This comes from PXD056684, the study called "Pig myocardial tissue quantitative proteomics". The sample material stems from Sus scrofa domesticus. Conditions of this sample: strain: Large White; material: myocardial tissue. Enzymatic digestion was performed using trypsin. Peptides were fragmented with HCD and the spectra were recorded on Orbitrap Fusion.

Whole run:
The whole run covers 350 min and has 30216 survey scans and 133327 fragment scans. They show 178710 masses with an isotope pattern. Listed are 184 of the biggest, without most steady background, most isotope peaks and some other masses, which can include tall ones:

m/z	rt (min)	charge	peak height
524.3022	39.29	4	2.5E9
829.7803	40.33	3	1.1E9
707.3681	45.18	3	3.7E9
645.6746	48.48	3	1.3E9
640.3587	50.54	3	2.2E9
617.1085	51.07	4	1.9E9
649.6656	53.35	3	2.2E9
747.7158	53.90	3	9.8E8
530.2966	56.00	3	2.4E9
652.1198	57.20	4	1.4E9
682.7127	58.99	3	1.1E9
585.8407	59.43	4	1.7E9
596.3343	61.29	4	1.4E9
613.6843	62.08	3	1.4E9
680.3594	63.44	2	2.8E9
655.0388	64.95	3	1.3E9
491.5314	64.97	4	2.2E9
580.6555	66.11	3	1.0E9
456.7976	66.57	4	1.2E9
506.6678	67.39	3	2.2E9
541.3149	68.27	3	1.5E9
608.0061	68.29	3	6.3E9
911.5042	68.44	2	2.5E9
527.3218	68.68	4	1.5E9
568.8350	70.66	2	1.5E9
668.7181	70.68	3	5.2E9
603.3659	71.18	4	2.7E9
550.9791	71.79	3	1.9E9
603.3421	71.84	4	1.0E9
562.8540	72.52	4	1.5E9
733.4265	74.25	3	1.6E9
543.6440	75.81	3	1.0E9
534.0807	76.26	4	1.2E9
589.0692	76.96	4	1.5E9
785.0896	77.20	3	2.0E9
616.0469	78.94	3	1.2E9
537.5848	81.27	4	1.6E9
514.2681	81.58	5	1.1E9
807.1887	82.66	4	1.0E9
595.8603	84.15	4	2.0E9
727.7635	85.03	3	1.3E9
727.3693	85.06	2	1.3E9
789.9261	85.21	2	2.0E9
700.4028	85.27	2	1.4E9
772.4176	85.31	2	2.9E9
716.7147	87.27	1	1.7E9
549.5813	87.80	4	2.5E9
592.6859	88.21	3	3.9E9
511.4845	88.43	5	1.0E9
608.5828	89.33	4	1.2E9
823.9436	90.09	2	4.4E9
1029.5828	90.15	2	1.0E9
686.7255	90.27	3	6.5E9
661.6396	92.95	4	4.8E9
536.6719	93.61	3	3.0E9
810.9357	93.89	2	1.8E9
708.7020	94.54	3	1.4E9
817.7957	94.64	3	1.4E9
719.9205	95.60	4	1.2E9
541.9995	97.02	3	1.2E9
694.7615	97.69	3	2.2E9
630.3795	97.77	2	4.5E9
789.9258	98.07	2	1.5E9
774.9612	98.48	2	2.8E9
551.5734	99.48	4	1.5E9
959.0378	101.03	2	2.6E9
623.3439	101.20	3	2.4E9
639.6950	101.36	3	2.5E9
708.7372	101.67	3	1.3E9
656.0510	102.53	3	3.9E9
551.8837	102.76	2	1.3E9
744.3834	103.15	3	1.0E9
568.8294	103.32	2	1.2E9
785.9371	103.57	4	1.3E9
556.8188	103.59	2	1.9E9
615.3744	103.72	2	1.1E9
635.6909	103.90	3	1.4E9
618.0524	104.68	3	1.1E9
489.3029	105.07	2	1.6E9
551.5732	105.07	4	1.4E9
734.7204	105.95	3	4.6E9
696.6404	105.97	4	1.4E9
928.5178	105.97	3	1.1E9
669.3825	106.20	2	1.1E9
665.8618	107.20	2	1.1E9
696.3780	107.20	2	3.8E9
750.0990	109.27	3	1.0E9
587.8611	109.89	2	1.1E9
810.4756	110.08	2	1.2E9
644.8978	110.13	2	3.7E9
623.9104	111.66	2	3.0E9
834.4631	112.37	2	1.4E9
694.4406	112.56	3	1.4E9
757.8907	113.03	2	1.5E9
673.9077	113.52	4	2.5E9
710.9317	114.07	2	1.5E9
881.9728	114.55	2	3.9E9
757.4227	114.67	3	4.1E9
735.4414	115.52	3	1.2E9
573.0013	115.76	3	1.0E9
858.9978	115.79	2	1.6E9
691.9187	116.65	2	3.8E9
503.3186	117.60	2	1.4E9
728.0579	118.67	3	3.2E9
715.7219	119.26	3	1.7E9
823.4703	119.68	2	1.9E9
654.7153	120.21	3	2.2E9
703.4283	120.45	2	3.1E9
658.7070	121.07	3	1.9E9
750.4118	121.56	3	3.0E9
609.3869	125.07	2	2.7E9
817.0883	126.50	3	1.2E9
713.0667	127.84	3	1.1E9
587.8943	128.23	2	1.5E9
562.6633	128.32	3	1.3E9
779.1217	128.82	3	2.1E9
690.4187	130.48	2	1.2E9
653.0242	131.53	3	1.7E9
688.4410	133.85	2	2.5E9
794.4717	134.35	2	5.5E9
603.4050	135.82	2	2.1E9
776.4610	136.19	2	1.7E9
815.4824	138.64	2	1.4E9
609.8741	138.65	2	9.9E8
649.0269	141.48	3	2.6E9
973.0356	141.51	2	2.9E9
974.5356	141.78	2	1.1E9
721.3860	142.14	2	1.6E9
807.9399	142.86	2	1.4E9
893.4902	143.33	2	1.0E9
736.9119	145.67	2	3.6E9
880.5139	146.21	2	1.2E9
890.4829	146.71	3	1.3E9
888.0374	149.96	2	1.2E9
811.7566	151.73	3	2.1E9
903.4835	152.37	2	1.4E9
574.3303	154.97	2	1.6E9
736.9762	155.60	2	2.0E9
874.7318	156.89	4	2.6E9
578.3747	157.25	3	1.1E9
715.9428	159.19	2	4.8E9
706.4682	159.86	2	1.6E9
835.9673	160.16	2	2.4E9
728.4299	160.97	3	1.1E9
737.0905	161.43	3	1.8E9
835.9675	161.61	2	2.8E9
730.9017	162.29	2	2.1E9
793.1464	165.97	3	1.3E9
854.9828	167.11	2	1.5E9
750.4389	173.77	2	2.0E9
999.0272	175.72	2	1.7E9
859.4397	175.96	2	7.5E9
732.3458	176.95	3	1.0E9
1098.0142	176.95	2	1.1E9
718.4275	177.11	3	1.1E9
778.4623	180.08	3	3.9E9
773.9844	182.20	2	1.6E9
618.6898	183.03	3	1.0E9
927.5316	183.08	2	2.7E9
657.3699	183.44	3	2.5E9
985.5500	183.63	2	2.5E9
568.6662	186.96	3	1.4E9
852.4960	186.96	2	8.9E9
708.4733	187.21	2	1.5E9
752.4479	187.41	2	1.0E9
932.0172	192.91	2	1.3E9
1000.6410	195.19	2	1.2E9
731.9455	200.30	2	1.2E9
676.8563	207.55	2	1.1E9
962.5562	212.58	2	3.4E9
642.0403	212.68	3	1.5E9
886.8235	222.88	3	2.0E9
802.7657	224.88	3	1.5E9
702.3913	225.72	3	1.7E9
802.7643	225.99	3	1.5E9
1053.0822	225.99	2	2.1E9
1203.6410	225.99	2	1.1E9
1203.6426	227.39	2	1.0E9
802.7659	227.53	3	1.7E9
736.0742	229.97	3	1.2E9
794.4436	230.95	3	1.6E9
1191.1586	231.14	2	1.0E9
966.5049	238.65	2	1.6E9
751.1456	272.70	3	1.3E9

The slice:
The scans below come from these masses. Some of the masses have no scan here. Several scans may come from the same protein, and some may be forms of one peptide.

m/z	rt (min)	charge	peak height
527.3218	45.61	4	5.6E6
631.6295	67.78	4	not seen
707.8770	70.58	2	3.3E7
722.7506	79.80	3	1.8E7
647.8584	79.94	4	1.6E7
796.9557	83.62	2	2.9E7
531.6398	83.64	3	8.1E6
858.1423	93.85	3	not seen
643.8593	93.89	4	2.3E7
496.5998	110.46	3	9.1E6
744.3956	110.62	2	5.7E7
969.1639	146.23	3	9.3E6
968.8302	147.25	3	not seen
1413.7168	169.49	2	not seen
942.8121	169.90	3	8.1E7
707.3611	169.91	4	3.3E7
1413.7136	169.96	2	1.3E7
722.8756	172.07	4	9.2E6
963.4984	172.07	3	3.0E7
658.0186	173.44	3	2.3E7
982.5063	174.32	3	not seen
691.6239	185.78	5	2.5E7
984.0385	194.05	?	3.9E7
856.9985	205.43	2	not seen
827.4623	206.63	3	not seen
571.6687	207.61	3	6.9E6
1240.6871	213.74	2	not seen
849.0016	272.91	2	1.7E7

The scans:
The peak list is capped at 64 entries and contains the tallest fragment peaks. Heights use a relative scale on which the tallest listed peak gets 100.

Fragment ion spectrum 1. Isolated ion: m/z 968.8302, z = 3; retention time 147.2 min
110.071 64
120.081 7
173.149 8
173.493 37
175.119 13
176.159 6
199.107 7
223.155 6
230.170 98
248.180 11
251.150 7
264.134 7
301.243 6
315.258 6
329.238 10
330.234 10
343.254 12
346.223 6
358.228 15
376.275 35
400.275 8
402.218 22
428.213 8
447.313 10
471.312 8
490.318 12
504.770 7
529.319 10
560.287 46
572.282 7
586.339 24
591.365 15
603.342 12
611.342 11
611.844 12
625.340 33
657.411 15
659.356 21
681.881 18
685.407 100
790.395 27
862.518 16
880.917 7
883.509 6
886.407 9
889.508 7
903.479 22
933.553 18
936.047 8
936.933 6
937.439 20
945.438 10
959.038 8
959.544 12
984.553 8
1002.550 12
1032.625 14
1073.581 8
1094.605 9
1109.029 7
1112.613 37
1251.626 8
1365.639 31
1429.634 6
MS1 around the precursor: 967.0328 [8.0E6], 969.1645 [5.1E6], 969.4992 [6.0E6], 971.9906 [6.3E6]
Putative peptide: [TMT6plex]-VAEGVPTTQHLLPGLM[Oxidation]EGQEYSFR (confident, 99%)
Marked peaks:
Imm-H 110.071
Imm-F 120.081
y1+ 175.119
cleaved tag 230.170
a1+ 301.243
b1+ 329.238
b2+ 400.275
int(PTTQ) 428.213
b3+ 529.319
y4+ 572.282
b4+ 586.339
b10++ 625.340
a5+ 657.411
b11++ 681.881
b5+ 685.407
b7+ 883.509
y7+ 886.407
b8+ 984.553
b9-H2O+ 1094.605
b9+ 1112.613
y12-CH4SO+ 1365.639
y12+ 1429.634
Likely co-fragmented peptide: [TMT6plex]-QSDVMIVAGTLTNK[TMT6plex] (2+, m/z 968.05): y1+ 376.275, y2+ 490.318, b3+ 560.287, y3+ 591.365, b4+ 659.356, b5+ 790.395, y6+ 862.518, b6+ 903.479, y7+ 933.553, b7+ 1002.550, y8+ 1032.625, b8+ 1073.581

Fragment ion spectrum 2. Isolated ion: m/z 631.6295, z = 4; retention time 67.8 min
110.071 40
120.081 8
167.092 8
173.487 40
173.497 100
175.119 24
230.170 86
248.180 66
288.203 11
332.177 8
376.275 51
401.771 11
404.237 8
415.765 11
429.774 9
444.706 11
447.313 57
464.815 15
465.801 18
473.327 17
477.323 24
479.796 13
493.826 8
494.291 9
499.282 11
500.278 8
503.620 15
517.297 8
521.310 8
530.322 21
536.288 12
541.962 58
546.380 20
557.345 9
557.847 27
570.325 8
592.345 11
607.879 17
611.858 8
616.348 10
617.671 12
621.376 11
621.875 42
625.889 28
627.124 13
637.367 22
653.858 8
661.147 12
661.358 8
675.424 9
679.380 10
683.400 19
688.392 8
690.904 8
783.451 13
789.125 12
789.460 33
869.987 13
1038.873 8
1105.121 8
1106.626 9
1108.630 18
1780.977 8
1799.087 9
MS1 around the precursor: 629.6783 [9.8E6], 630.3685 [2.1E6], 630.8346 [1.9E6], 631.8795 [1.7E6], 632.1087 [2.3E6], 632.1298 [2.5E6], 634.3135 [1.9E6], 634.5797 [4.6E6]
Putative peptide: [TMT6plex]-K[TMT6plex]GWQTVDTTVK[TMT6plex]DTK[TMT6plex] (confident, 99%)
Marked peaks:
cleaved tag 230.170
y1+ 376.275
b3++ 415.765
y2+ 477.323
b4++ 479.796
b5-H2O++ 521.310
b5++ 530.322
y3+ 592.345
y7++ 625.889
p-H2O++++ 627.124
b7++ 637.367
b8-NH3++ 679.380
y8++ 683.400
y10++ 783.451

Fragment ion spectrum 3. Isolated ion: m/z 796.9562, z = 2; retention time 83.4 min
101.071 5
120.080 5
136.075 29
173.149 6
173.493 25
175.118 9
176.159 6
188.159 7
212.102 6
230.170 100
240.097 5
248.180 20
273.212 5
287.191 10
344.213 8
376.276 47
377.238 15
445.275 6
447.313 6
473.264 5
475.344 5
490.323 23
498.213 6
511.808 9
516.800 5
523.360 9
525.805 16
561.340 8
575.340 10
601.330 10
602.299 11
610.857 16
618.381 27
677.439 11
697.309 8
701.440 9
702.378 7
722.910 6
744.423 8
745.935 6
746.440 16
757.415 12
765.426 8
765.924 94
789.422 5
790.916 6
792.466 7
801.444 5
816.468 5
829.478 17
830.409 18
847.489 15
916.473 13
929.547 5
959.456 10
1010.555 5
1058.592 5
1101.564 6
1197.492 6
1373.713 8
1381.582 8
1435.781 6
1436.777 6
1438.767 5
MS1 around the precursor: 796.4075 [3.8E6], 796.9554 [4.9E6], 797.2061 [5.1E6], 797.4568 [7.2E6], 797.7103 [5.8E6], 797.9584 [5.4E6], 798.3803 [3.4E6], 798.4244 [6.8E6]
Putative peptide: [TMT6plex]-GWQTVDTTVK[TMT6plex] (confident, 99%)
Marked peaks:
Imm-Q 101.071
cleaved tag 230.170
b1+ 287.191
y1+ 376.276
a2+ 445.275
y2+ 475.344
b3+ 601.330
y4+ 677.439
b4+ 702.378
y5+ 792.466
b5+ 801.444
b6+ 916.473

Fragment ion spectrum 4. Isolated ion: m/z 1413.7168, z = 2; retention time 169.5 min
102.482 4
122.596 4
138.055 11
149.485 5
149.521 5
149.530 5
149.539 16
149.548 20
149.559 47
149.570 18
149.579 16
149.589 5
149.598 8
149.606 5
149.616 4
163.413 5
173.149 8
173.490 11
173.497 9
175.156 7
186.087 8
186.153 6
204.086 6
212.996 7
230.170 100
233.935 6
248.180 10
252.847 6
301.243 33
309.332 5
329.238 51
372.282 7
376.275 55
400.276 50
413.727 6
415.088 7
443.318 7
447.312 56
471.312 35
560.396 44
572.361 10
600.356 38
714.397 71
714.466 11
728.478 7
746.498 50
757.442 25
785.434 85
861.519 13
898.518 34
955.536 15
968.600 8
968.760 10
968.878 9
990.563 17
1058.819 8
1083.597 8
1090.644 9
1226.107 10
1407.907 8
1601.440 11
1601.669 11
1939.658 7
Putative peptide: [TMT6plex]-VAAENAIGQSDYC[Carbamidomethyl]EVEDSVLAK[TMT6plex] (confident, 99%)
Marked peaks:
int(NA) 186.087
cleaved tag 230.170
a1+ 301.243
b1+ 329.238
a2+ 372.282
y1+ 376.275
b2+ 400.276
a3+ 443.318
y2+ 447.312
b3+ 471.312
y3+ 560.396
a4+ 572.361
b4+ 600.356
b5+ 714.397
y5+ 746.498
a6+ 757.442
b6+ 785.434
y6+ 861.519
b7+ 898.518
b8+ 955.536
y7+ 990.563
b9+ 1083.597

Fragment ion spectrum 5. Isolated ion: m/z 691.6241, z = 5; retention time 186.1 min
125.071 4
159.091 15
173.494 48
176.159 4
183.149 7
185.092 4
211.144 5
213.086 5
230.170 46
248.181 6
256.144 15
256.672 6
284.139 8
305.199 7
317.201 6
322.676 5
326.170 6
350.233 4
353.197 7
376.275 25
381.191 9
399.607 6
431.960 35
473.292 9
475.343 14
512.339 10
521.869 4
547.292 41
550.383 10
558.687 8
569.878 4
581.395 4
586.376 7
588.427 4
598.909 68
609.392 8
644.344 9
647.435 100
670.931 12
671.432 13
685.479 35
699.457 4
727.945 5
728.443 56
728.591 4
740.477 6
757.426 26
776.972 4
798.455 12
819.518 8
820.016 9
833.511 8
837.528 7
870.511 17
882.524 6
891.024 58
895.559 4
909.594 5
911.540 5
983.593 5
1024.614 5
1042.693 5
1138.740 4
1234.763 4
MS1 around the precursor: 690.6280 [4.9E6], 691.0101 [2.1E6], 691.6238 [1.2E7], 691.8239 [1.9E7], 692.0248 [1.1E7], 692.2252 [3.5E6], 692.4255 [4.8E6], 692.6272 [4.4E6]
Putative peptide: [TMT6plex]-STEPILIK[TMT6plex]DPIDPPWPPGK[TMT6plex]PIVK[TMT6plex] (confident, 99%)
Marked peaks:
Imm-W 159.091
int(PI-CO) 183.149
int(DP-CO) 185.092
int(PI) 211.144
int(DP) 213.086
cleaved tag 230.170
int(PW-CO) 256.144
int(PW) 284.139
b1+ 317.201
int(DPI) 326.170
y1+ 376.275
int(PPW) 381.191
y7+++ 399.607
y8+++ 431.960
int(K[TMT6plex]D) 473.292
y2+ 475.343
int(PGK[TMT6plex]) 512.339
y5++ 521.869
b3+ 547.292
y6++ 550.383
y11+++ 558.687
int(IK[TMT6plex]D) 586.376
y3+ 588.427
y7++ 598.909
int(PPGK[TMT6plex]) 609.392
b4+ 644.344
y8++ 647.435
b8++ 670.931
b8++ 13C 671.432
y4+ 685.479
int(LIK[TMT6plex]D) 699.457
b9++ 728.443
y9++ 740.477
b5+ 757.426
b10++ 776.972
b11++ 833.511
y11++ 837.528
b6+ 870.511
b12++ 891.024
int(PILIK[TMT6plex]D) 909.594
b7+ 983.593

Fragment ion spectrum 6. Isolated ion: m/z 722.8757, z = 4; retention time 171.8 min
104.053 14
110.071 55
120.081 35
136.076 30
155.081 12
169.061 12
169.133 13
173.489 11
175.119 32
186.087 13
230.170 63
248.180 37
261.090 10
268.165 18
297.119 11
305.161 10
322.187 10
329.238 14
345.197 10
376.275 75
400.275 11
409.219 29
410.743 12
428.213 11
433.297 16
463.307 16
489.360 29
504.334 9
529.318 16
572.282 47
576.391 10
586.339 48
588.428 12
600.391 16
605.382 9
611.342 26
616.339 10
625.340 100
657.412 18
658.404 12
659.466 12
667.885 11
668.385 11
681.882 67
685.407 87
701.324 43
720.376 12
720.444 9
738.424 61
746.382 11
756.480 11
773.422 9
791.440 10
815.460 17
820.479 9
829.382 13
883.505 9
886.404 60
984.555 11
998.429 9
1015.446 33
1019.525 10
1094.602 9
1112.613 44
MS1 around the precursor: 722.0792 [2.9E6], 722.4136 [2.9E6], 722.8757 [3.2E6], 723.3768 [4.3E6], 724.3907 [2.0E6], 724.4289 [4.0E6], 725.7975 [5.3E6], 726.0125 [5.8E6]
Compared with scan 1, this peptide measures about 16.00 Da lighter. Shared peaks include scan 1's b7+, b8+, b9+, b10++, b11++, y1+, y4+ and y7+.
Putative peptide: [TMT6plex]-VAEGVPTTQHLLPGLMEGQEYSFR (confident, 99%)
Marked peaks:
Imm-M 104.053
Imm-H 110.071
Imm-F 120.081
Imm-Y 136.076
int(PG) 155.081
y1+ 175.119
int(GQ) 186.087
cleaved tag 230.170
int(ME) 261.090
int(LPG) 268.165
y2-NH3+ 305.161
y2+ 322.187
b1+ 329.238
b2+ 400.275
y3+ 409.219
int(PTTQ) 428.213
b3+ 529.318
y4+ 572.282
b4+ 586.339
b10-H2O++ 616.339
b10++ 625.340
a5+ 657.412
b11++ 681.882
b5+ 685.407
y5+ 701.324
b12++ 738.424
b14++ 815.460
y6+ 829.382
b7+ 883.505
y7+ 886.404
b8+ 984.555
y8-NH3+ 998.429
y8+ 1015.446
b9+ 1112.613

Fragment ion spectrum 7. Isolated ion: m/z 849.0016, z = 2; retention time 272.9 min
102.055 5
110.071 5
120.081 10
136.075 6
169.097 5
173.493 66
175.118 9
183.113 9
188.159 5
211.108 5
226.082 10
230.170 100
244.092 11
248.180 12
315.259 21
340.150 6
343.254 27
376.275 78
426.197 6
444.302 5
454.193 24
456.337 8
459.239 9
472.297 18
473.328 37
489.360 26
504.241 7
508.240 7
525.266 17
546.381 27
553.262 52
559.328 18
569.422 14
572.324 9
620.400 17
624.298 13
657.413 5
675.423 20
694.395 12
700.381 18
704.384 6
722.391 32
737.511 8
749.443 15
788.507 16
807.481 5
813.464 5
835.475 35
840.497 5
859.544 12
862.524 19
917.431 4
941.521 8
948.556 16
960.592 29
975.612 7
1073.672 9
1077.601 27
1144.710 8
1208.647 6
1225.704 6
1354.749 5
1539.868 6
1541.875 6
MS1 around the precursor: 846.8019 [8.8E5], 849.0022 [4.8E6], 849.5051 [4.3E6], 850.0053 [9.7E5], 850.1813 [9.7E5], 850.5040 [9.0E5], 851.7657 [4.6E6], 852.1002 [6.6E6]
Putative peptide: [TMT6plex]-IESYIIEMLK[TMT6plex] (confident, 99%)
Marked peaks:
Imm-E 102.055
Imm-Y 136.075
cleaved tag 230.170
a1+ 315.259
b1+ 343.254
y1+ 376.275
a2+ 444.302
b2+ 472.297
y2+ 489.360
b3+ 559.328
y3+ 620.400
a4+ 694.395
b4-H2O+ 704.384
b4+ 722.391
y4+ 749.443
a5+ 807.481
b5+ 835.475
y5+ 862.524
b6+ 948.556
y6+ 975.612
b7+ 1077.601
b8+ 1208.647
y8+ 1225.704
y9+ 1354.749

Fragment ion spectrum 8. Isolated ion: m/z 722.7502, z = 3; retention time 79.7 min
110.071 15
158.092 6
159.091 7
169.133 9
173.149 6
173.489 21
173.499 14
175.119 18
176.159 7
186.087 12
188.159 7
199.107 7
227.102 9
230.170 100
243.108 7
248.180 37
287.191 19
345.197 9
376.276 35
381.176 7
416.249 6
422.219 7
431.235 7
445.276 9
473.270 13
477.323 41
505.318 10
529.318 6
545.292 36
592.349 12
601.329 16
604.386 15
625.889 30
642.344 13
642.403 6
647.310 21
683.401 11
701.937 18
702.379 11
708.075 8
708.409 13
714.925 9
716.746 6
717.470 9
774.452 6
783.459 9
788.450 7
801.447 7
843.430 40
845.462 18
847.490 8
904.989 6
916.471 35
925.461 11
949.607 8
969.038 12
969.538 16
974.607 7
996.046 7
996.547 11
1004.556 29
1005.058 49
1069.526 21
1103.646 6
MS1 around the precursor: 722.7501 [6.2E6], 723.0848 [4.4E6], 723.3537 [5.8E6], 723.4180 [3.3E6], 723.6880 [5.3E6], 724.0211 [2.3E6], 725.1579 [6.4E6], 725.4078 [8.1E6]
Against scan 2, this peptide measures about 357.26 Da lighter. Recurring here: scan 2's y1+, y2+, y3+, y7++, y8++ and y10++.
Putative peptide: [TMT6plex]-GWQTVDTTVK[TMT6plex]DTK[TMT6plex] (confident, 99%)
Marked peaks:
Imm-W 159.091
cleaved tag 230.170
b1+ 287.191
y1+ 376.276
a2+ 445.276
b2+ 473.270
y2+ 477.323
y3+ 592.349
b3+ 601.329
y7++ 625.889
y8++ 683.401
b4+ 702.379
p-H2O+++ 716.746
y10-H2O++ 774.452
y10++ 783.459
b5+ 801.447
b11++ 845.462
y11++ 847.490
b6+ 916.471
y4+ 949.607

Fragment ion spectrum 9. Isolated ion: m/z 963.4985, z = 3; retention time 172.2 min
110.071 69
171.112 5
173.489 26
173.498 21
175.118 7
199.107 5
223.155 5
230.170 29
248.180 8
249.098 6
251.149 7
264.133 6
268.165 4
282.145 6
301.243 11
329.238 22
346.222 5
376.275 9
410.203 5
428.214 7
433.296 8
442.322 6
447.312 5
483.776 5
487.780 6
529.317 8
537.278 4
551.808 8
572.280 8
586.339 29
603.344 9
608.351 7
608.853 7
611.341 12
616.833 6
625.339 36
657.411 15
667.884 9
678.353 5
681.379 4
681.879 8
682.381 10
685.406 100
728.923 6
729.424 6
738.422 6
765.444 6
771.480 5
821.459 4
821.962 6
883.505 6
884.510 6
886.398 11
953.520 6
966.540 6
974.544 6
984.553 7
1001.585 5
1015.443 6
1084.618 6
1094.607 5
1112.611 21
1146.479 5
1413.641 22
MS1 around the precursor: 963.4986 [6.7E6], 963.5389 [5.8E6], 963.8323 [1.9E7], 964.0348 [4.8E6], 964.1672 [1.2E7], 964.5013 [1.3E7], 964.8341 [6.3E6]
The same neutral mass as scan 6, at another charge and at about the same time. The peaks in common include that scan's b9+, b10++, b11++, b12++, y1+, y4+, y7+ and y8+.
Putative peptide: [TMT6plex]-VAEGVPTTQHLLPGLMEGQEYSFR (confident, 99%)
Marked peaks:
Imm-H 110.071
int(GL) 171.112
y1+ 175.118
int(PT) 199.107
int(HL-CO) 223.155
cleaved tag 230.170
int(HL) 251.149
int(LPG) 268.165
a1+ 301.243
b1+ 329.238
int(PTTQ) 428.214
b3+ 529.317
y4+ 572.280
b4+ 586.339
b10++ 625.339
a5+ 657.411
int(PTTQHL) 678.353
b11++ 681.879
b11++ 13C 682.381
b5+ 685.406
b12-H2O++ 729.424
b12++ 738.422
b7+ 883.505
b7+ 13C 884.510
y7+ 886.398
b8-H2O+ 966.540
b8+ 984.553
y8+ 1015.443
a9+ 1084.618
b9+ 1112.611
y9+ 1146.479
y12+ 1413.641

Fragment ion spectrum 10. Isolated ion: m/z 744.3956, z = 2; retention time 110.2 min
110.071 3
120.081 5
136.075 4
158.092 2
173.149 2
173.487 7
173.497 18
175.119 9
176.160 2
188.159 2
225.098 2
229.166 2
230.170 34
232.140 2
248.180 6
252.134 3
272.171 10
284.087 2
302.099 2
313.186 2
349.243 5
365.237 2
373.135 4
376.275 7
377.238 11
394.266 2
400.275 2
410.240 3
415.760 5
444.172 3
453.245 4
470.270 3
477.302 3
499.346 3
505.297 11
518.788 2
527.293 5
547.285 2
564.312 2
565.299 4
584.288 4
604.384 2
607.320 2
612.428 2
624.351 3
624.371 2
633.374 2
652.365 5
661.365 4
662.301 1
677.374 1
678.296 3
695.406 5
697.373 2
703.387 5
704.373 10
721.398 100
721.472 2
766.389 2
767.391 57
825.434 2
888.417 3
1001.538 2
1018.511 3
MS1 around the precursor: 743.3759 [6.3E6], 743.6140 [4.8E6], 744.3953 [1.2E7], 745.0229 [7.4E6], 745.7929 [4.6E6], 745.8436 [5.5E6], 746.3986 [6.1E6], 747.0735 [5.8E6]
Putative peptide: [TMT6plex]-FQFDPPGPPTR (confident, 99%)
Marked peaks:
Imm-F 120.081
y1-NH3+ 158.092
y1+ 175.119
cleaved tag 230.170
int(PPG) 252.134
a1+ 349.243
b1+ 377.238
y4-NH3+ 453.245
y4+ 470.270
a2+ 477.302
b2+ 505.297
y5+ 527.293
int(PPGPPT) 547.285
y6-NH3+ 607.320
y6+ 624.351
a3+ 624.371
b3+ 652.365
y7-H2O+ 703.387
y7-NH3+ 704.373
y7+ 721.398
b4+ 767.391
b7+ 1018.511
Likely co-fragmented peptide: [TMT6plex]-M[Oxidation]EGDLNEMEIQLSHANR (3+, m/z 744.69): y5+ 584.288, b4+ 678.296, y6+ 697.373, y7+ 825.434

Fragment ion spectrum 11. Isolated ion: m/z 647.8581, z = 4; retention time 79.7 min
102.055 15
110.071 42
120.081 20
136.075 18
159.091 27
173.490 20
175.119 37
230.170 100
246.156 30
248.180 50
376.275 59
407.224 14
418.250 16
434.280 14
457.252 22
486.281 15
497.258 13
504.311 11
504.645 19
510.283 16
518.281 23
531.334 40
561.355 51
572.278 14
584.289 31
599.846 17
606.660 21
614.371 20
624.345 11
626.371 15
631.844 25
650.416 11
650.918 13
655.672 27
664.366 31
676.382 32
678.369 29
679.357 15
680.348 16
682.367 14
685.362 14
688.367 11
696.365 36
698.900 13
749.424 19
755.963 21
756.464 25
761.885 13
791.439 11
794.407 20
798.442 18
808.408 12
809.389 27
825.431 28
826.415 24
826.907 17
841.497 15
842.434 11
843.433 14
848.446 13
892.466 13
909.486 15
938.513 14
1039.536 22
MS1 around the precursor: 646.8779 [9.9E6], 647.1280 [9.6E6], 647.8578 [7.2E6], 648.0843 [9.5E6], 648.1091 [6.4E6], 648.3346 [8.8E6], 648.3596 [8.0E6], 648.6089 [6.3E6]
Putative peptide: [TMT6plex]-TSLM[Oxidation]LNWTK[TMT6plex]PEHDGGAK[TMT6plex] (confident, 99%)
Marked peaks:
Imm-E 102.055
Imm-H 110.071
Imm-W 159.091
cleaved tag 230.170
y1+ 376.275
y6++ 407.224
b2+ 418.250
b3+ 531.334
y4+ 561.355
b4-CH4SO+ 614.371
y5+ 676.382
b4+ 678.369
y9++ 698.900
y10++ 749.424
b6-CH4SO+ 841.497
y8+ 1039.536
Likely co-fragmented peptide: [TMT6plex]-K[TMT6plex]MEGDLNEM[Oxidation]EIQLSHANR (4+, m/z 648.09): y1+ 175.119, y4+ 497.258, y5+ 584.289, y7+ 825.431, y8+ 938.513

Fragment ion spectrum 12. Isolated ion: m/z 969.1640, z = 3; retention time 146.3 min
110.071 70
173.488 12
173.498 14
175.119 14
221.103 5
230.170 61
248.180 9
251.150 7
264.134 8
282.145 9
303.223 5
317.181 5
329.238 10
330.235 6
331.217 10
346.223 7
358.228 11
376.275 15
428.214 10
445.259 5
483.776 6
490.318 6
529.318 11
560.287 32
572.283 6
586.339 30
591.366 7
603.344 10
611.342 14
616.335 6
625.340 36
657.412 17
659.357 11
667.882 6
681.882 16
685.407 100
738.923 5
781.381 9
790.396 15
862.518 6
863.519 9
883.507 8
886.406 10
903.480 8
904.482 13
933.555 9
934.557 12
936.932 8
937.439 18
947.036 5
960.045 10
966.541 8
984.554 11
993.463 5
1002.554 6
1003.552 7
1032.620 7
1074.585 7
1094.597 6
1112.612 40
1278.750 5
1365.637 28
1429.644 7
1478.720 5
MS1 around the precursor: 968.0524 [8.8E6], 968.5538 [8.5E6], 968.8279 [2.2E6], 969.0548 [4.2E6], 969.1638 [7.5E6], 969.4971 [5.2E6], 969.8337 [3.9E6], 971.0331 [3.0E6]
Putative peptide: [TMT6plex]-VAEGVPTTQHLLP[Oxidation]GLMEGQEYSFR via the M+1 peak (tentative, 60%); alternatively [TMT6plex]-VAEGVPTTQHLLPGLM[Oxidation]EGQEYSFR via the M+1 peak (doubtful, 35%)
Marked peaks under the best match:
Imm-H 110.071
y1+ 175.119
cleaved tag 230.170
int(HL) 251.150
b1+ 329.238
int(PTTQ) 428.214
b3+ 529.318
y4+ 572.283
b4+ 586.339
b10-H2O++ 616.335
b10++ 625.340
a5+ 657.412
b11++ 681.882
b5+ 685.407
b7+ 883.507
y7+ 886.406
b8-H2O+ 966.541
b8+ 984.554
b9-H2O+ 1094.597
b9+ 1112.612
y12+ 1429.644

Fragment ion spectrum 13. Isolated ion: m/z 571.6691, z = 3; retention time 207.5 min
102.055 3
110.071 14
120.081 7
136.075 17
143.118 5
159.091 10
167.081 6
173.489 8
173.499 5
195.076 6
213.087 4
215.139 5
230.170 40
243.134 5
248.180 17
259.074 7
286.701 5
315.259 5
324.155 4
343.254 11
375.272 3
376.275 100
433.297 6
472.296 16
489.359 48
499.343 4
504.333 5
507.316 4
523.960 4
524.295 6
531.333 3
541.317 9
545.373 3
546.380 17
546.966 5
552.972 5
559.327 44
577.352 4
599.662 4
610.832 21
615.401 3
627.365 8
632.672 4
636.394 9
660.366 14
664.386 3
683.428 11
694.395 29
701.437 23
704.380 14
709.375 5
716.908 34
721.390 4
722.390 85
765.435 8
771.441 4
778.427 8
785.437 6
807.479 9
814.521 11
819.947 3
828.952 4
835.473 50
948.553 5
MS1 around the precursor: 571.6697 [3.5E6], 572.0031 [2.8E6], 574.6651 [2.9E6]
Relative to scan 7, the neutral mass is about 16.00 Da heavier. The peaks in common include scan 7's b1+, b2+, b3+, b4+, b5+, b6+, y1+ and y2+. Shifted by that mass: that scan's y3+ to 636.394, y4+ to 765.435.
Putative peptide: [TMT6plex]-IESYIIEM[Oxidation]LK[TMT6plex] (confident, 99%)
Marked peaks:
Imm-E 102.055
Imm-Y 136.075
int(IE-CO) 215.139
cleaved tag 230.170
int(IE) 243.134
a1+ 315.259
b1+ 343.254
y1+ 376.275
b2+ 472.296
y2+ 489.359
a3+ 531.333
b3-H2O+ 541.317
b3+ 559.327
y3+ 636.394
a4+ 694.395
y4-CH4SO+ 701.437
b4-H2O+ 704.380
b4+ 722.390
y4+ 765.435
a5+ 807.479
y5-CH4SO+ 814.521
b5+ 835.473
b6+ 948.553

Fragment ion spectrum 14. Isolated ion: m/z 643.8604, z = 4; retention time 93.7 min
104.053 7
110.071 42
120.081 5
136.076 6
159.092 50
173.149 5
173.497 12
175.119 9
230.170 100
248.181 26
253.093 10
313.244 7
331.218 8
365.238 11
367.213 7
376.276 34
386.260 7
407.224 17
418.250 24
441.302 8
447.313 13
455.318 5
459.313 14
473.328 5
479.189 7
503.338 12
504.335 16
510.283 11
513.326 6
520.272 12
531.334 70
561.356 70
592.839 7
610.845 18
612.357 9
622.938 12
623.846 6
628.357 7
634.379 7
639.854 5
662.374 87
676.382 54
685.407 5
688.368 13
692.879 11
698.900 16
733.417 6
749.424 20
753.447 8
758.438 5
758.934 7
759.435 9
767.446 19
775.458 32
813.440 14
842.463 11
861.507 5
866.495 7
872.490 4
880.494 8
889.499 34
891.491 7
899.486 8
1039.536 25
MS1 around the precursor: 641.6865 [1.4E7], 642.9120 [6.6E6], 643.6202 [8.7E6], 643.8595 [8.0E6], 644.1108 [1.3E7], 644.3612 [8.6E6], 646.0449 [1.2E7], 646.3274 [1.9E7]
Against scan 11, the neutral mass is about 15.99 Da lighter. The peaks in common include that scan's b3+, y1+, y4+, y5+, y6++, y8+, y9++ and y10++. Shifted by that mass: that scan's b4+ to 662.374.
Putative peptide: [TMT6plex]-TSLMLNWTK[TMT6plex]PEHDGGAK[TMT6plex] (confident, 99%)
Marked peaks:
Imm-M 104.053
Imm-H 110.071
Imm-W 159.092
cleaved tag 230.170
int(HD) 253.093
b1+ 331.218
y1+ 376.276
y6++ 407.224
b2+ 418.250
int(TK[TMT6plex]-H2O) 441.302
y2+ 447.313
int(K[TMT6plex]P) 455.318
int(TK[TMT6plex]) 459.313
int(PEHD) 479.189
a3+ 503.338
y3+ 504.335
b3-H2O+ 513.326
y8++ 520.272
b3+ 531.334
y4+ 561.356
a4+ 634.379
b4+ 662.374
y5+ 676.382
int(TK[TMT6plex]PE) 685.407
y9++ 698.900
y10++ 749.424
b9-H2O++ 758.438
b9-NH3++ 758.934
int(NWTK[TMT6plex]) 759.435
b9++ 767.446
b5+ 775.458
y6+ 813.440
y11++ 842.463
a6+ 861.507
b11++ 880.494
b6+ 889.499
y12++ 899.486
y8+ 1039.536

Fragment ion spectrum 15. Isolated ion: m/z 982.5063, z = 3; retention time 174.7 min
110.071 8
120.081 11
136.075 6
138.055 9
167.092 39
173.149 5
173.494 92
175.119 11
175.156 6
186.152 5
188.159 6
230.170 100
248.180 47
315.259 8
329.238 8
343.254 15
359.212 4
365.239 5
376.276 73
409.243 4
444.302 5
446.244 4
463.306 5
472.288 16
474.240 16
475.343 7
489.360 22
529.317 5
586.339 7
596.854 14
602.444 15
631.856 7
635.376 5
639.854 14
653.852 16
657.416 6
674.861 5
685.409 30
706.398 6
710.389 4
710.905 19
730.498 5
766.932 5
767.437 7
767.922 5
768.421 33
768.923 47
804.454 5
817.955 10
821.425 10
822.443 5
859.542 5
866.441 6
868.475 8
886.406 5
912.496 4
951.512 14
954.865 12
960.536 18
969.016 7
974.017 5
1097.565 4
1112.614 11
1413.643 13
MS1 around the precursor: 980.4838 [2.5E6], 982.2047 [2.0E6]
Putative peptide: [TMT6plex]-VAEGVPTTQH[Carbamidomethyl]LLPGLMEGQEYSFR (tentative, 40%)
Marked peaks:
Imm-H 110.071
Imm-F 120.081
Imm-Y 136.075
y1+ 175.119
cleaved tag 230.170
b1+ 329.238
b3+ 529.317
b4+ 586.339
b10++ 653.852
a5+ 657.416
b5+ 685.409
b11++ 710.389
b12++ 766.932
b12++ 13C 767.437
y7+ 886.406
b9+ 1112.614
y12+ 1413.643

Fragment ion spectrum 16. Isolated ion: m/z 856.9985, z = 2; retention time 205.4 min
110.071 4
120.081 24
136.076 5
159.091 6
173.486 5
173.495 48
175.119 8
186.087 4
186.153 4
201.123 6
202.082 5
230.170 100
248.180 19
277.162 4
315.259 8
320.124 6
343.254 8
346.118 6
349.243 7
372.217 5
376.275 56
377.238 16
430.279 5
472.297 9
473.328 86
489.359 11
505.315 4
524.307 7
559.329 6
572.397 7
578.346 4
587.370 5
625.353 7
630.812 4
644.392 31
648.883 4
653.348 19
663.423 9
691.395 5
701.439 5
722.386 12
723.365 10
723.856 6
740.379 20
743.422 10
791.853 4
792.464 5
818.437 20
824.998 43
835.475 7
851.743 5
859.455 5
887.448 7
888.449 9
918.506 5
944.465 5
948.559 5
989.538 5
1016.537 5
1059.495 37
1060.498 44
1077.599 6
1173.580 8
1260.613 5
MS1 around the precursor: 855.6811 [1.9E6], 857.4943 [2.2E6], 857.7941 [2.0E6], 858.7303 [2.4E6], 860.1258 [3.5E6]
The same neutral mass as scan 13, in a different charge state, but 2 min earlier. Shared peaks include that scan's b1+, b2+, b3+, b4+, b5+, b6+, y1+ and y2+.
Putative peptide: [TMT6plex]-IESYIIEM[Oxidation]LK[TMT6plex] (confident, 99%)
Marked peaks:
Imm-Y 136.076
cleaved tag 230.170
a1+ 315.259
b1+ 343.254
y1+ 376.275
b2+ 472.297
y2+ 489.359
b3+ 559.329
y3-CH4SO+ 572.397
y4-CH4SO+ 701.439
b4+ 722.386
p-CH4SO++ 824.998
b5+ 835.475
b6+ 948.559
b7+ 1077.599

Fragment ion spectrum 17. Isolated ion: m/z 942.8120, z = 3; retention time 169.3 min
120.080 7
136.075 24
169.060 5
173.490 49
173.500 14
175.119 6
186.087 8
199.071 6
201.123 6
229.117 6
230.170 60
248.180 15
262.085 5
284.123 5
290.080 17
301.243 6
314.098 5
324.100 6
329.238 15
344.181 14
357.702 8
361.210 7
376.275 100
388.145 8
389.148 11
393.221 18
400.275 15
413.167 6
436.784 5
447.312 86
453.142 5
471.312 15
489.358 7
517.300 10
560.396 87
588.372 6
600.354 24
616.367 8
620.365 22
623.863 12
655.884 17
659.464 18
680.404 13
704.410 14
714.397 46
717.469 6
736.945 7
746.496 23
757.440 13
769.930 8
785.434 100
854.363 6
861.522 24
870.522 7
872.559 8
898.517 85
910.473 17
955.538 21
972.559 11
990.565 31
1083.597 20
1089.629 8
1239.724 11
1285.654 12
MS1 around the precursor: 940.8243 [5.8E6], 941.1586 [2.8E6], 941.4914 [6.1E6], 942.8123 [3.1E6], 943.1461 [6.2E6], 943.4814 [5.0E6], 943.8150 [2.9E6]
The same neutral mass as scan 4, in a different charge state and at about the same time. Shared peaks include that scan's b8+, b9+, y1+, y2+, y3+, y5+, y6+ and y7+.
Putative peptide: [TMT6plex]-VAAENAIGQSDYC[Carbamidomethyl]EVEDSVLAK[TMT6plex] (confident, 99%)
Marked peaks:
Imm-Y 136.075
int(NA) 186.087
int(EV-CO) 201.123
int(EV) 229.117
cleaved tag 230.170
int(C[Carbamidomethyl]E-CO) 262.085
int(C[Carbamidomethyl]E) 290.080
a1+ 301.243
int(YC[Carbamidomethyl]) 324.100
b1+ 329.238
y1+ 376.275
int(GQSD) 388.145
int(C[Carbamidomethyl]EV) 389.148
b2+ 400.275
y2+ 447.312
int(YC[Carbamidomethyl]E) 453.142
b3+ 471.312
y3+ 560.396
b4+ 600.354
y4+ 659.464
b5+ 714.397
y5+ 746.496
a6+ 757.440
b6+ 785.434
y6+ 861.522
a7+ 870.522
b7+ 898.517
b8+ 955.538
y7-H2O+ 972.559
y7+ 990.565
b9+ 1083.597
y8+ 1089.629
b11+ 1285.654

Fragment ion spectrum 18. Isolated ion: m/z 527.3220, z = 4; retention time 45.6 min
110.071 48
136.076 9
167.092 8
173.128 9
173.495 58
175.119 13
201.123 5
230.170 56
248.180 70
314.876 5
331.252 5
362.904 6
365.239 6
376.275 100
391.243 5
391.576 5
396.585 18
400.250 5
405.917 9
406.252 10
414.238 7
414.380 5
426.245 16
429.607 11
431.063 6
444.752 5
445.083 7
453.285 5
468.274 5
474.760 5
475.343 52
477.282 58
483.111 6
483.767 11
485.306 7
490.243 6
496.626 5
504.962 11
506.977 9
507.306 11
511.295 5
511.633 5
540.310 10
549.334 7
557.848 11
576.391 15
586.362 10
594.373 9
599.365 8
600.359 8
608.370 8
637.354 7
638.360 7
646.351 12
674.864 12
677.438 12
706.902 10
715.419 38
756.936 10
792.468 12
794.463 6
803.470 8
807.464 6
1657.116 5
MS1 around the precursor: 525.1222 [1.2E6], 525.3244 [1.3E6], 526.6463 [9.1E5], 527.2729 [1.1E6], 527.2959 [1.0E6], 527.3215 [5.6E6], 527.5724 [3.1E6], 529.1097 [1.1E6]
Compared with scan 3, the neutral mass is about 513.36 Da heavier. Recurring here: that scan's y1+, y2+, y4+ and y5+.
Putative peptide: [TMT6plex]-RK[TMT6plex]GWQTVDTTVK[TMT6plex] (confident, 99%)
Marked peaks:
cleaved tag 230.170
y1+ 376.275
b6+++ 405.917
b6+++ 13C 406.252
y2+ 475.343
b8+++ 477.282
b4-NH3++ 485.306
b5-NH3++ 549.334
b5++ 557.848
y3+ 576.391
b6-H2O++ 599.365
b6++ 608.370
y4+ 677.438
b8-NH3++ 706.902
b8++ 715.419
b9-H2O++ 756.936
y5+ 792.468
b10-H2O++ 807.464

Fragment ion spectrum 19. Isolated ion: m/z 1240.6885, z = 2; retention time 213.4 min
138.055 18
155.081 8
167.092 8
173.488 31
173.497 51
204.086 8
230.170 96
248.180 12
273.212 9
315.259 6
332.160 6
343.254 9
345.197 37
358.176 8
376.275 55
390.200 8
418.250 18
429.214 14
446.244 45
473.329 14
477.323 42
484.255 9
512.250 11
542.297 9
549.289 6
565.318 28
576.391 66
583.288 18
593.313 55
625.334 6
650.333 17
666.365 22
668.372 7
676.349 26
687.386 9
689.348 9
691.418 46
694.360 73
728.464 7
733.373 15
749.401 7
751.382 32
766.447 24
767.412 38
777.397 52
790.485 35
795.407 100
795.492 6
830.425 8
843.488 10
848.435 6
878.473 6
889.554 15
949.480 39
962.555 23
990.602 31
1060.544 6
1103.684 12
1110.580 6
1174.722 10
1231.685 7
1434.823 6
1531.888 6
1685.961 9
Putative peptide: [TMT6plex]-DTFTTPGPPYALTVVDVTK[TMT6plex] (confident, 99%)
Marked peaks:
int(PG) 155.081
cleaved tag 230.170
int(PYA) 332.160
b1+ 345.197
int(PPY) 358.176
y1+ 376.275
a2+ 418.250
int(PPYA) 429.214
b2+ 446.244
y2+ 477.323
int(PGPPY) 512.250
int(PPYAL) 542.297
a3+ 565.318
y3+ 576.391
int(PGPPYA) 583.288
b3+ 593.313
a4+ 666.365
b4-H2O+ 676.349
y4+ 691.418
b4+ 694.360
y12++ 766.447
a5+ 767.412
b5-H2O+ 777.397
y5+ 790.485
b5+ 795.407
y14++ 843.488
y6+ 889.554
b7+ 949.480
y7+ 990.602
y8+ 1103.684
y9+ 1174.722
p-H2O++ 1231.685
y12+ 1531.888
y14+ 1685.961

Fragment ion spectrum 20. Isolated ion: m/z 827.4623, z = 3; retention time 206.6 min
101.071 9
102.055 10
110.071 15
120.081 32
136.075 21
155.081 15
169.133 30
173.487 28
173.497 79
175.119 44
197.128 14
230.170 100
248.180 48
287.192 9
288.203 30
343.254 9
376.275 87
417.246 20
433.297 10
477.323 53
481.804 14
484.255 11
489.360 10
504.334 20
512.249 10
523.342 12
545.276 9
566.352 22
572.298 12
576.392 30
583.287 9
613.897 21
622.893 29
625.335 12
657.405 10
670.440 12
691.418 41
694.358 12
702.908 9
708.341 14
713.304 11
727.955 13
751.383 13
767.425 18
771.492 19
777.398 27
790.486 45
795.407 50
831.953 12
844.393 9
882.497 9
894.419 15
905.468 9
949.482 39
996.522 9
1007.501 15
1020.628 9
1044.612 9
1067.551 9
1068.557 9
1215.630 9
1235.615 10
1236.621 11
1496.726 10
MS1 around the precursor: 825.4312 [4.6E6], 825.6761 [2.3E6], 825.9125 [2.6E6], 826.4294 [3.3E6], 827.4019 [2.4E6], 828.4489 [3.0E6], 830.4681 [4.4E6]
Same neutral mass as scan 19, in a different charge state, but 7 min earlier. The peaks in common include scan 19's b4+, b5+, b7+, y1+, y2+, y3+, y4+ and y5+.
Putative peptide: [TMT6plex]-DTFTTPGPPYALTVVDVTK[TMT6plex] (fairly confident, 90%)
Marked peaks:
Imm-F 120.081
Imm-Y 136.075
cleaved tag 230.170
y1+ 376.275
y2+ 477.323
int(PGPPY) 512.249
y3+ 576.392
int(PGPPYA) 583.287
y4+ 691.418
b4+ 694.358
b5-H2O+ 777.398
y5+ 790.486
b5+ 795.407
b7+ 949.482

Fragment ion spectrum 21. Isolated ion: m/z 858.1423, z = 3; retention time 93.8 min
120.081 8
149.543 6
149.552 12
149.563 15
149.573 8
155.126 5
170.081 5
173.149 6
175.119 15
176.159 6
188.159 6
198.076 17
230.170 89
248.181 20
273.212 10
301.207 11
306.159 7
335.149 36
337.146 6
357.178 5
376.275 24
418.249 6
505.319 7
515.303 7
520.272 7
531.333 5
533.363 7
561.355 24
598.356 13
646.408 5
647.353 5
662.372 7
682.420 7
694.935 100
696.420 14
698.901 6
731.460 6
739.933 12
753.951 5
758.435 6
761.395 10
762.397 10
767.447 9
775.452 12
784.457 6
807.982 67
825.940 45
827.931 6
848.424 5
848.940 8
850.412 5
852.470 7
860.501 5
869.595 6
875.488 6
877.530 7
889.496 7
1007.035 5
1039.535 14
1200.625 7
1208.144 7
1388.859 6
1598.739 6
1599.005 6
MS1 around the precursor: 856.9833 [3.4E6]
Same neutral mass as scan 14, in a different charge state and at about the same time. The peaks in common include scan 14's b5+, b6+, b9++, y1+, y4+, y8+, y8++ and y9++.
Putative peptide: [TMT6plex]-TSLMLNWTK[TMT6plex]PEHDGGAK[TMT6plex] (confident, 99%)
Marked peaks:
cleaved tag 230.170
y1+ 376.275
b2+ 418.249
y8++ 520.272
b3+ 531.333
y4+ 561.355
b4+ 662.372
y9++ 698.901
b9-H2O++ 758.435
b9++ 767.447
b5+ 775.452
p-NH3+++ 852.470
b6+ 889.496
y8+ 1039.535

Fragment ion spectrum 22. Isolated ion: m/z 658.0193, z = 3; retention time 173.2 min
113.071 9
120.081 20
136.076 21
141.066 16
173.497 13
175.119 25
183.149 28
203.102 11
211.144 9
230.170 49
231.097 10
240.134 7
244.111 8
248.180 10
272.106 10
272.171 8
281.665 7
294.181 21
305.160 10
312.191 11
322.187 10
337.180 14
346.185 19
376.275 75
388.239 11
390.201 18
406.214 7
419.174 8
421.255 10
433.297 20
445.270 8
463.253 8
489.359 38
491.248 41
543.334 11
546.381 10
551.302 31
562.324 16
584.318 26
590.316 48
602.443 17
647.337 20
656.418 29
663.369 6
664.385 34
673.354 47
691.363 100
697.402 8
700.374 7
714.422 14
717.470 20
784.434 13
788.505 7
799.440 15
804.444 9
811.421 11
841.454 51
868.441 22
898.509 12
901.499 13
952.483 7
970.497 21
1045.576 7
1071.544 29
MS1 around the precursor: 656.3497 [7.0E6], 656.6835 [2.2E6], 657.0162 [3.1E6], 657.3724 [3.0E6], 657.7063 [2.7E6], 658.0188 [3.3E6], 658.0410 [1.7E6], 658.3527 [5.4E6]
Putative peptide: [TMT6plex]-C[Carbamidomethyl]TVTPLTEGSLYVFR (confident, 99%)
Marked peaks:
Imm-F 120.081
Imm-Y 136.076
y1+ 175.119
int(PL-CO) 183.149
int(TE-CO) 203.102
int(PL) 211.144
cleaved tag 230.170
int(TE) 231.097
int(TPL-H2O) 294.181
y2-NH3+ 305.160
int(TPL) 312.191
y2+ 322.187
b1+ 390.201
y3+ 421.255
a2+ 463.253
b2+ 491.248
a3+ 562.324
y4+ 584.318
b3+ 590.316
a4+ 663.369
b4-H2O+ 673.354
b4+ 691.363
y5+ 697.402
y6+ 784.434
y7+ 841.454
b6+ 901.499
y8-H2O+ 952.483
y8+ 970.497
y9+ 1071.544
Likely co-fragmented peptide: [TMT6plex]-SAYLM[Oxidation]GLNSADLLK[TMT6plex] (3+, m/z 657.37): y1+ 376.275, b2+ 388.239, y2+ 489.359, b3+ 551.302, y3+ 602.443, b4+ 664.385, y4+ 717.470, y5+ 788.505, b5+ 811.421, b6+ 868.441

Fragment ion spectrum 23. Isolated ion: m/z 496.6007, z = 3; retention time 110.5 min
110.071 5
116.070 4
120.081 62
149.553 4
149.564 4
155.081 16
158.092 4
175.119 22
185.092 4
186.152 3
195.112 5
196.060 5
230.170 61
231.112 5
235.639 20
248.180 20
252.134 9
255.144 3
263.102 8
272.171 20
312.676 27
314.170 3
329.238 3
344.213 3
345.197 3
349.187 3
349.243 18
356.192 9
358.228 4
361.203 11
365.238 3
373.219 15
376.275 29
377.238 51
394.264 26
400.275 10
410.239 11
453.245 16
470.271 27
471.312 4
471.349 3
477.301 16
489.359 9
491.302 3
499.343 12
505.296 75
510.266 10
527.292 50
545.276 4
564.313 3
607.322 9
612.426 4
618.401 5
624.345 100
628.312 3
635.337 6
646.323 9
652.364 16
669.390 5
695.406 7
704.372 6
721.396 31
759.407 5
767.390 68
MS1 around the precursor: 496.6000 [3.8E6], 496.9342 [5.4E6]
The same neutral mass as scan 10, in a different charge state and at about the same time. Shared peaks include that scan's b2+, b3+, b4+, y1+, y4+, y5+, y6+ and y7+.
Putative peptide: [TMT6plex]-FQFDPPGPPTR (confident, 98%)
Marked peaks:
Imm-F 120.081
int(PG) 155.081
y1-NH3+ 158.092
y1+ 175.119
int(PP) 195.112
cleaved tag 230.170
y4++ 235.639
int(PPG) 252.134
y5-H2O++ 255.144
int(FD) 263.102
y6++ 312.676
int(PPGP) 349.187
a1+ 349.243
y3-NH3+ 356.192
y7++ 361.203
y3+ 373.219
b1+ 377.238
y4-NH3+ 453.245
y4+ 470.271
a2+ 477.301
b2+ 505.296
y5-NH3+ 510.266
y5+ 527.292
y6-NH3+ 607.322
y6+ 624.345
b3-NH3+ 635.337
b3+ 652.364
y7-NH3+ 704.372
y7+ 721.396
b4+ 767.390

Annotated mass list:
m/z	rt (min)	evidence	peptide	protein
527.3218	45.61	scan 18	[TMT6plex]-RK[TMT6plex]GWQTVDTTVK[TMT6plex]	Titin (A0A8D1CN76)
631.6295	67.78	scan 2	[TMT6plex]-K[TMT6plex]GWQTVDTTVK[TMT6plex]DTK[TMT6plex]	Titin (A0A8D1CN76)
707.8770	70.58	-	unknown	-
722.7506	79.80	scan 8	[TMT6plex]-GWQTVDTTVK[TMT6plex]DTK[TMT6plex]	Titin (A0A8D1CN76)
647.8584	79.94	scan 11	[TMT6plex]-TSLM[Oxidation]LNWTK[TMT6plex]PEHDGGAK[TMT6plex]	Titin (A0A8D1CN76)
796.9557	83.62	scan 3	[TMT6plex]-GWQTVDTTVK[TMT6plex]	Titin (A0A8D1CN76)
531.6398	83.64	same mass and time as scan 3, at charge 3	[TMT6plex]-GWQTVDTTVK[TMT6plex]	Titin (A0A8D1CN76)
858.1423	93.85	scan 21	[TMT6plex]-TSLMLNWTK[TMT6plex]PEHDGGAK[TMT6plex]	Titin (A0A8D1CN76)
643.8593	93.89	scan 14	[TMT6plex]-TSLMLNWTK[TMT6plex]PEHDGGAK[TMT6plex]	Titin (A0A8D1CN76)
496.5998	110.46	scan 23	[TMT6plex]-FQFDPPGPPTR	Titin (A0A8D1CN76)
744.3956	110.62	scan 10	[TMT6plex]-FQFDPPGPPTR	Titin (A0A8D1CN76)
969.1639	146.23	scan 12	[TMT6plex]-VAEGVPTTQHLLP[Oxidation]GLMEGQEYSFR via the M+1 peak (site uncertain)	Titin (A0A8D1CN76)
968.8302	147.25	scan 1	[TMT6plex]-VAEGVPTTQHLLPGLM[Oxidation]EGQEYSFR	Titin (A0A8D1CN76)
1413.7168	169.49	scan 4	[TMT6plex]-VAAENAIGQSDYC[Carbamidomethyl]EVEDSVLAK[TMT6plex]	Titin (A0A8D1CN76)
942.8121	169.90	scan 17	[TMT6plex]-VAAENAIGQSDYC[Carbamidomethyl]EVEDSVLAK[TMT6plex]	Titin (A0A8D1CN76)
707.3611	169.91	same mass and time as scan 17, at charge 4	[TMT6plex]-VAAENAIGQSDYC[Carbamidomethyl]EVEDSVLAK[TMT6plex]	Titin (A0A8D1CN76)
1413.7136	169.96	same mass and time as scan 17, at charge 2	[TMT6plex]-VAAENAIGQSDYC[Carbamidomethyl]EVEDSVLAK[TMT6plex]	Titin (A0A8D1CN76)
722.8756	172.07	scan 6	[TMT6plex]-VAEGVPTTQHLLPGLMEGQEYSFR	Titin (A0A8D1CN76)
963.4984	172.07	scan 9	[TMT6plex]-VAEGVPTTQHLLPGLMEGQEYSFR	Titin (A0A8D1CN76)
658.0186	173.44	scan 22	[TMT6plex]-C[Carbamidomethyl]TVTPLTEGSLYVFR	Titin (A0A8D1CN76)
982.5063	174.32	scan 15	[TMT6plex]-VAEGVPTTQH[Carbamidomethyl]LLPGLMEGQEYSFR (only a guess)	Titin (A0A8D1CN76), if the peptide is right
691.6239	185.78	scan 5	[TMT6plex]-STEPILIK[TMT6plex]DPIDPPWPPGK[TMT6plex]PIVK[TMT6plex]	Titin (A0A8D1CN76)
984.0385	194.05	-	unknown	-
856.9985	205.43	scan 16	[TMT6plex]-IESYIIEM[Oxidation]LK[TMT6plex]	Titin (A0A8D1CN76)
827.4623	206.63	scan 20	[TMT6plex]-DTFTTPGPPYALTVVDVTK[TMT6plex]	Titin (A0A8D1CN76)
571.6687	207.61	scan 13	[TMT6plex]-IESYIIEM[Oxidation]LK[TMT6plex]	Titin (A0A8D1CN76)
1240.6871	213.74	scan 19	[TMT6plex]-DTFTTPGPPYALTVVDVTK[TMT6plex]	Titin (A0A8D1CN76)
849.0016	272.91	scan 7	[TMT6plex]-IESYIIEMLK[TMT6plex]	Titin (A0A8D1CN76)

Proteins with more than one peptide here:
- Scans 1, 2, 3, 4, 5, 6, 7, 8, 9, 10, 11, 12, 13, 14, 16, 17, 18, 19, 20, 21, 22 and 23: 12 peptides of Titin (A0A8D1CN76). These scans cover residues 7475-7485, 7568-7590, 7595-7621, 7630-7653 and 7724-7794 of its 27023 residues. Scan 15 may belong here too.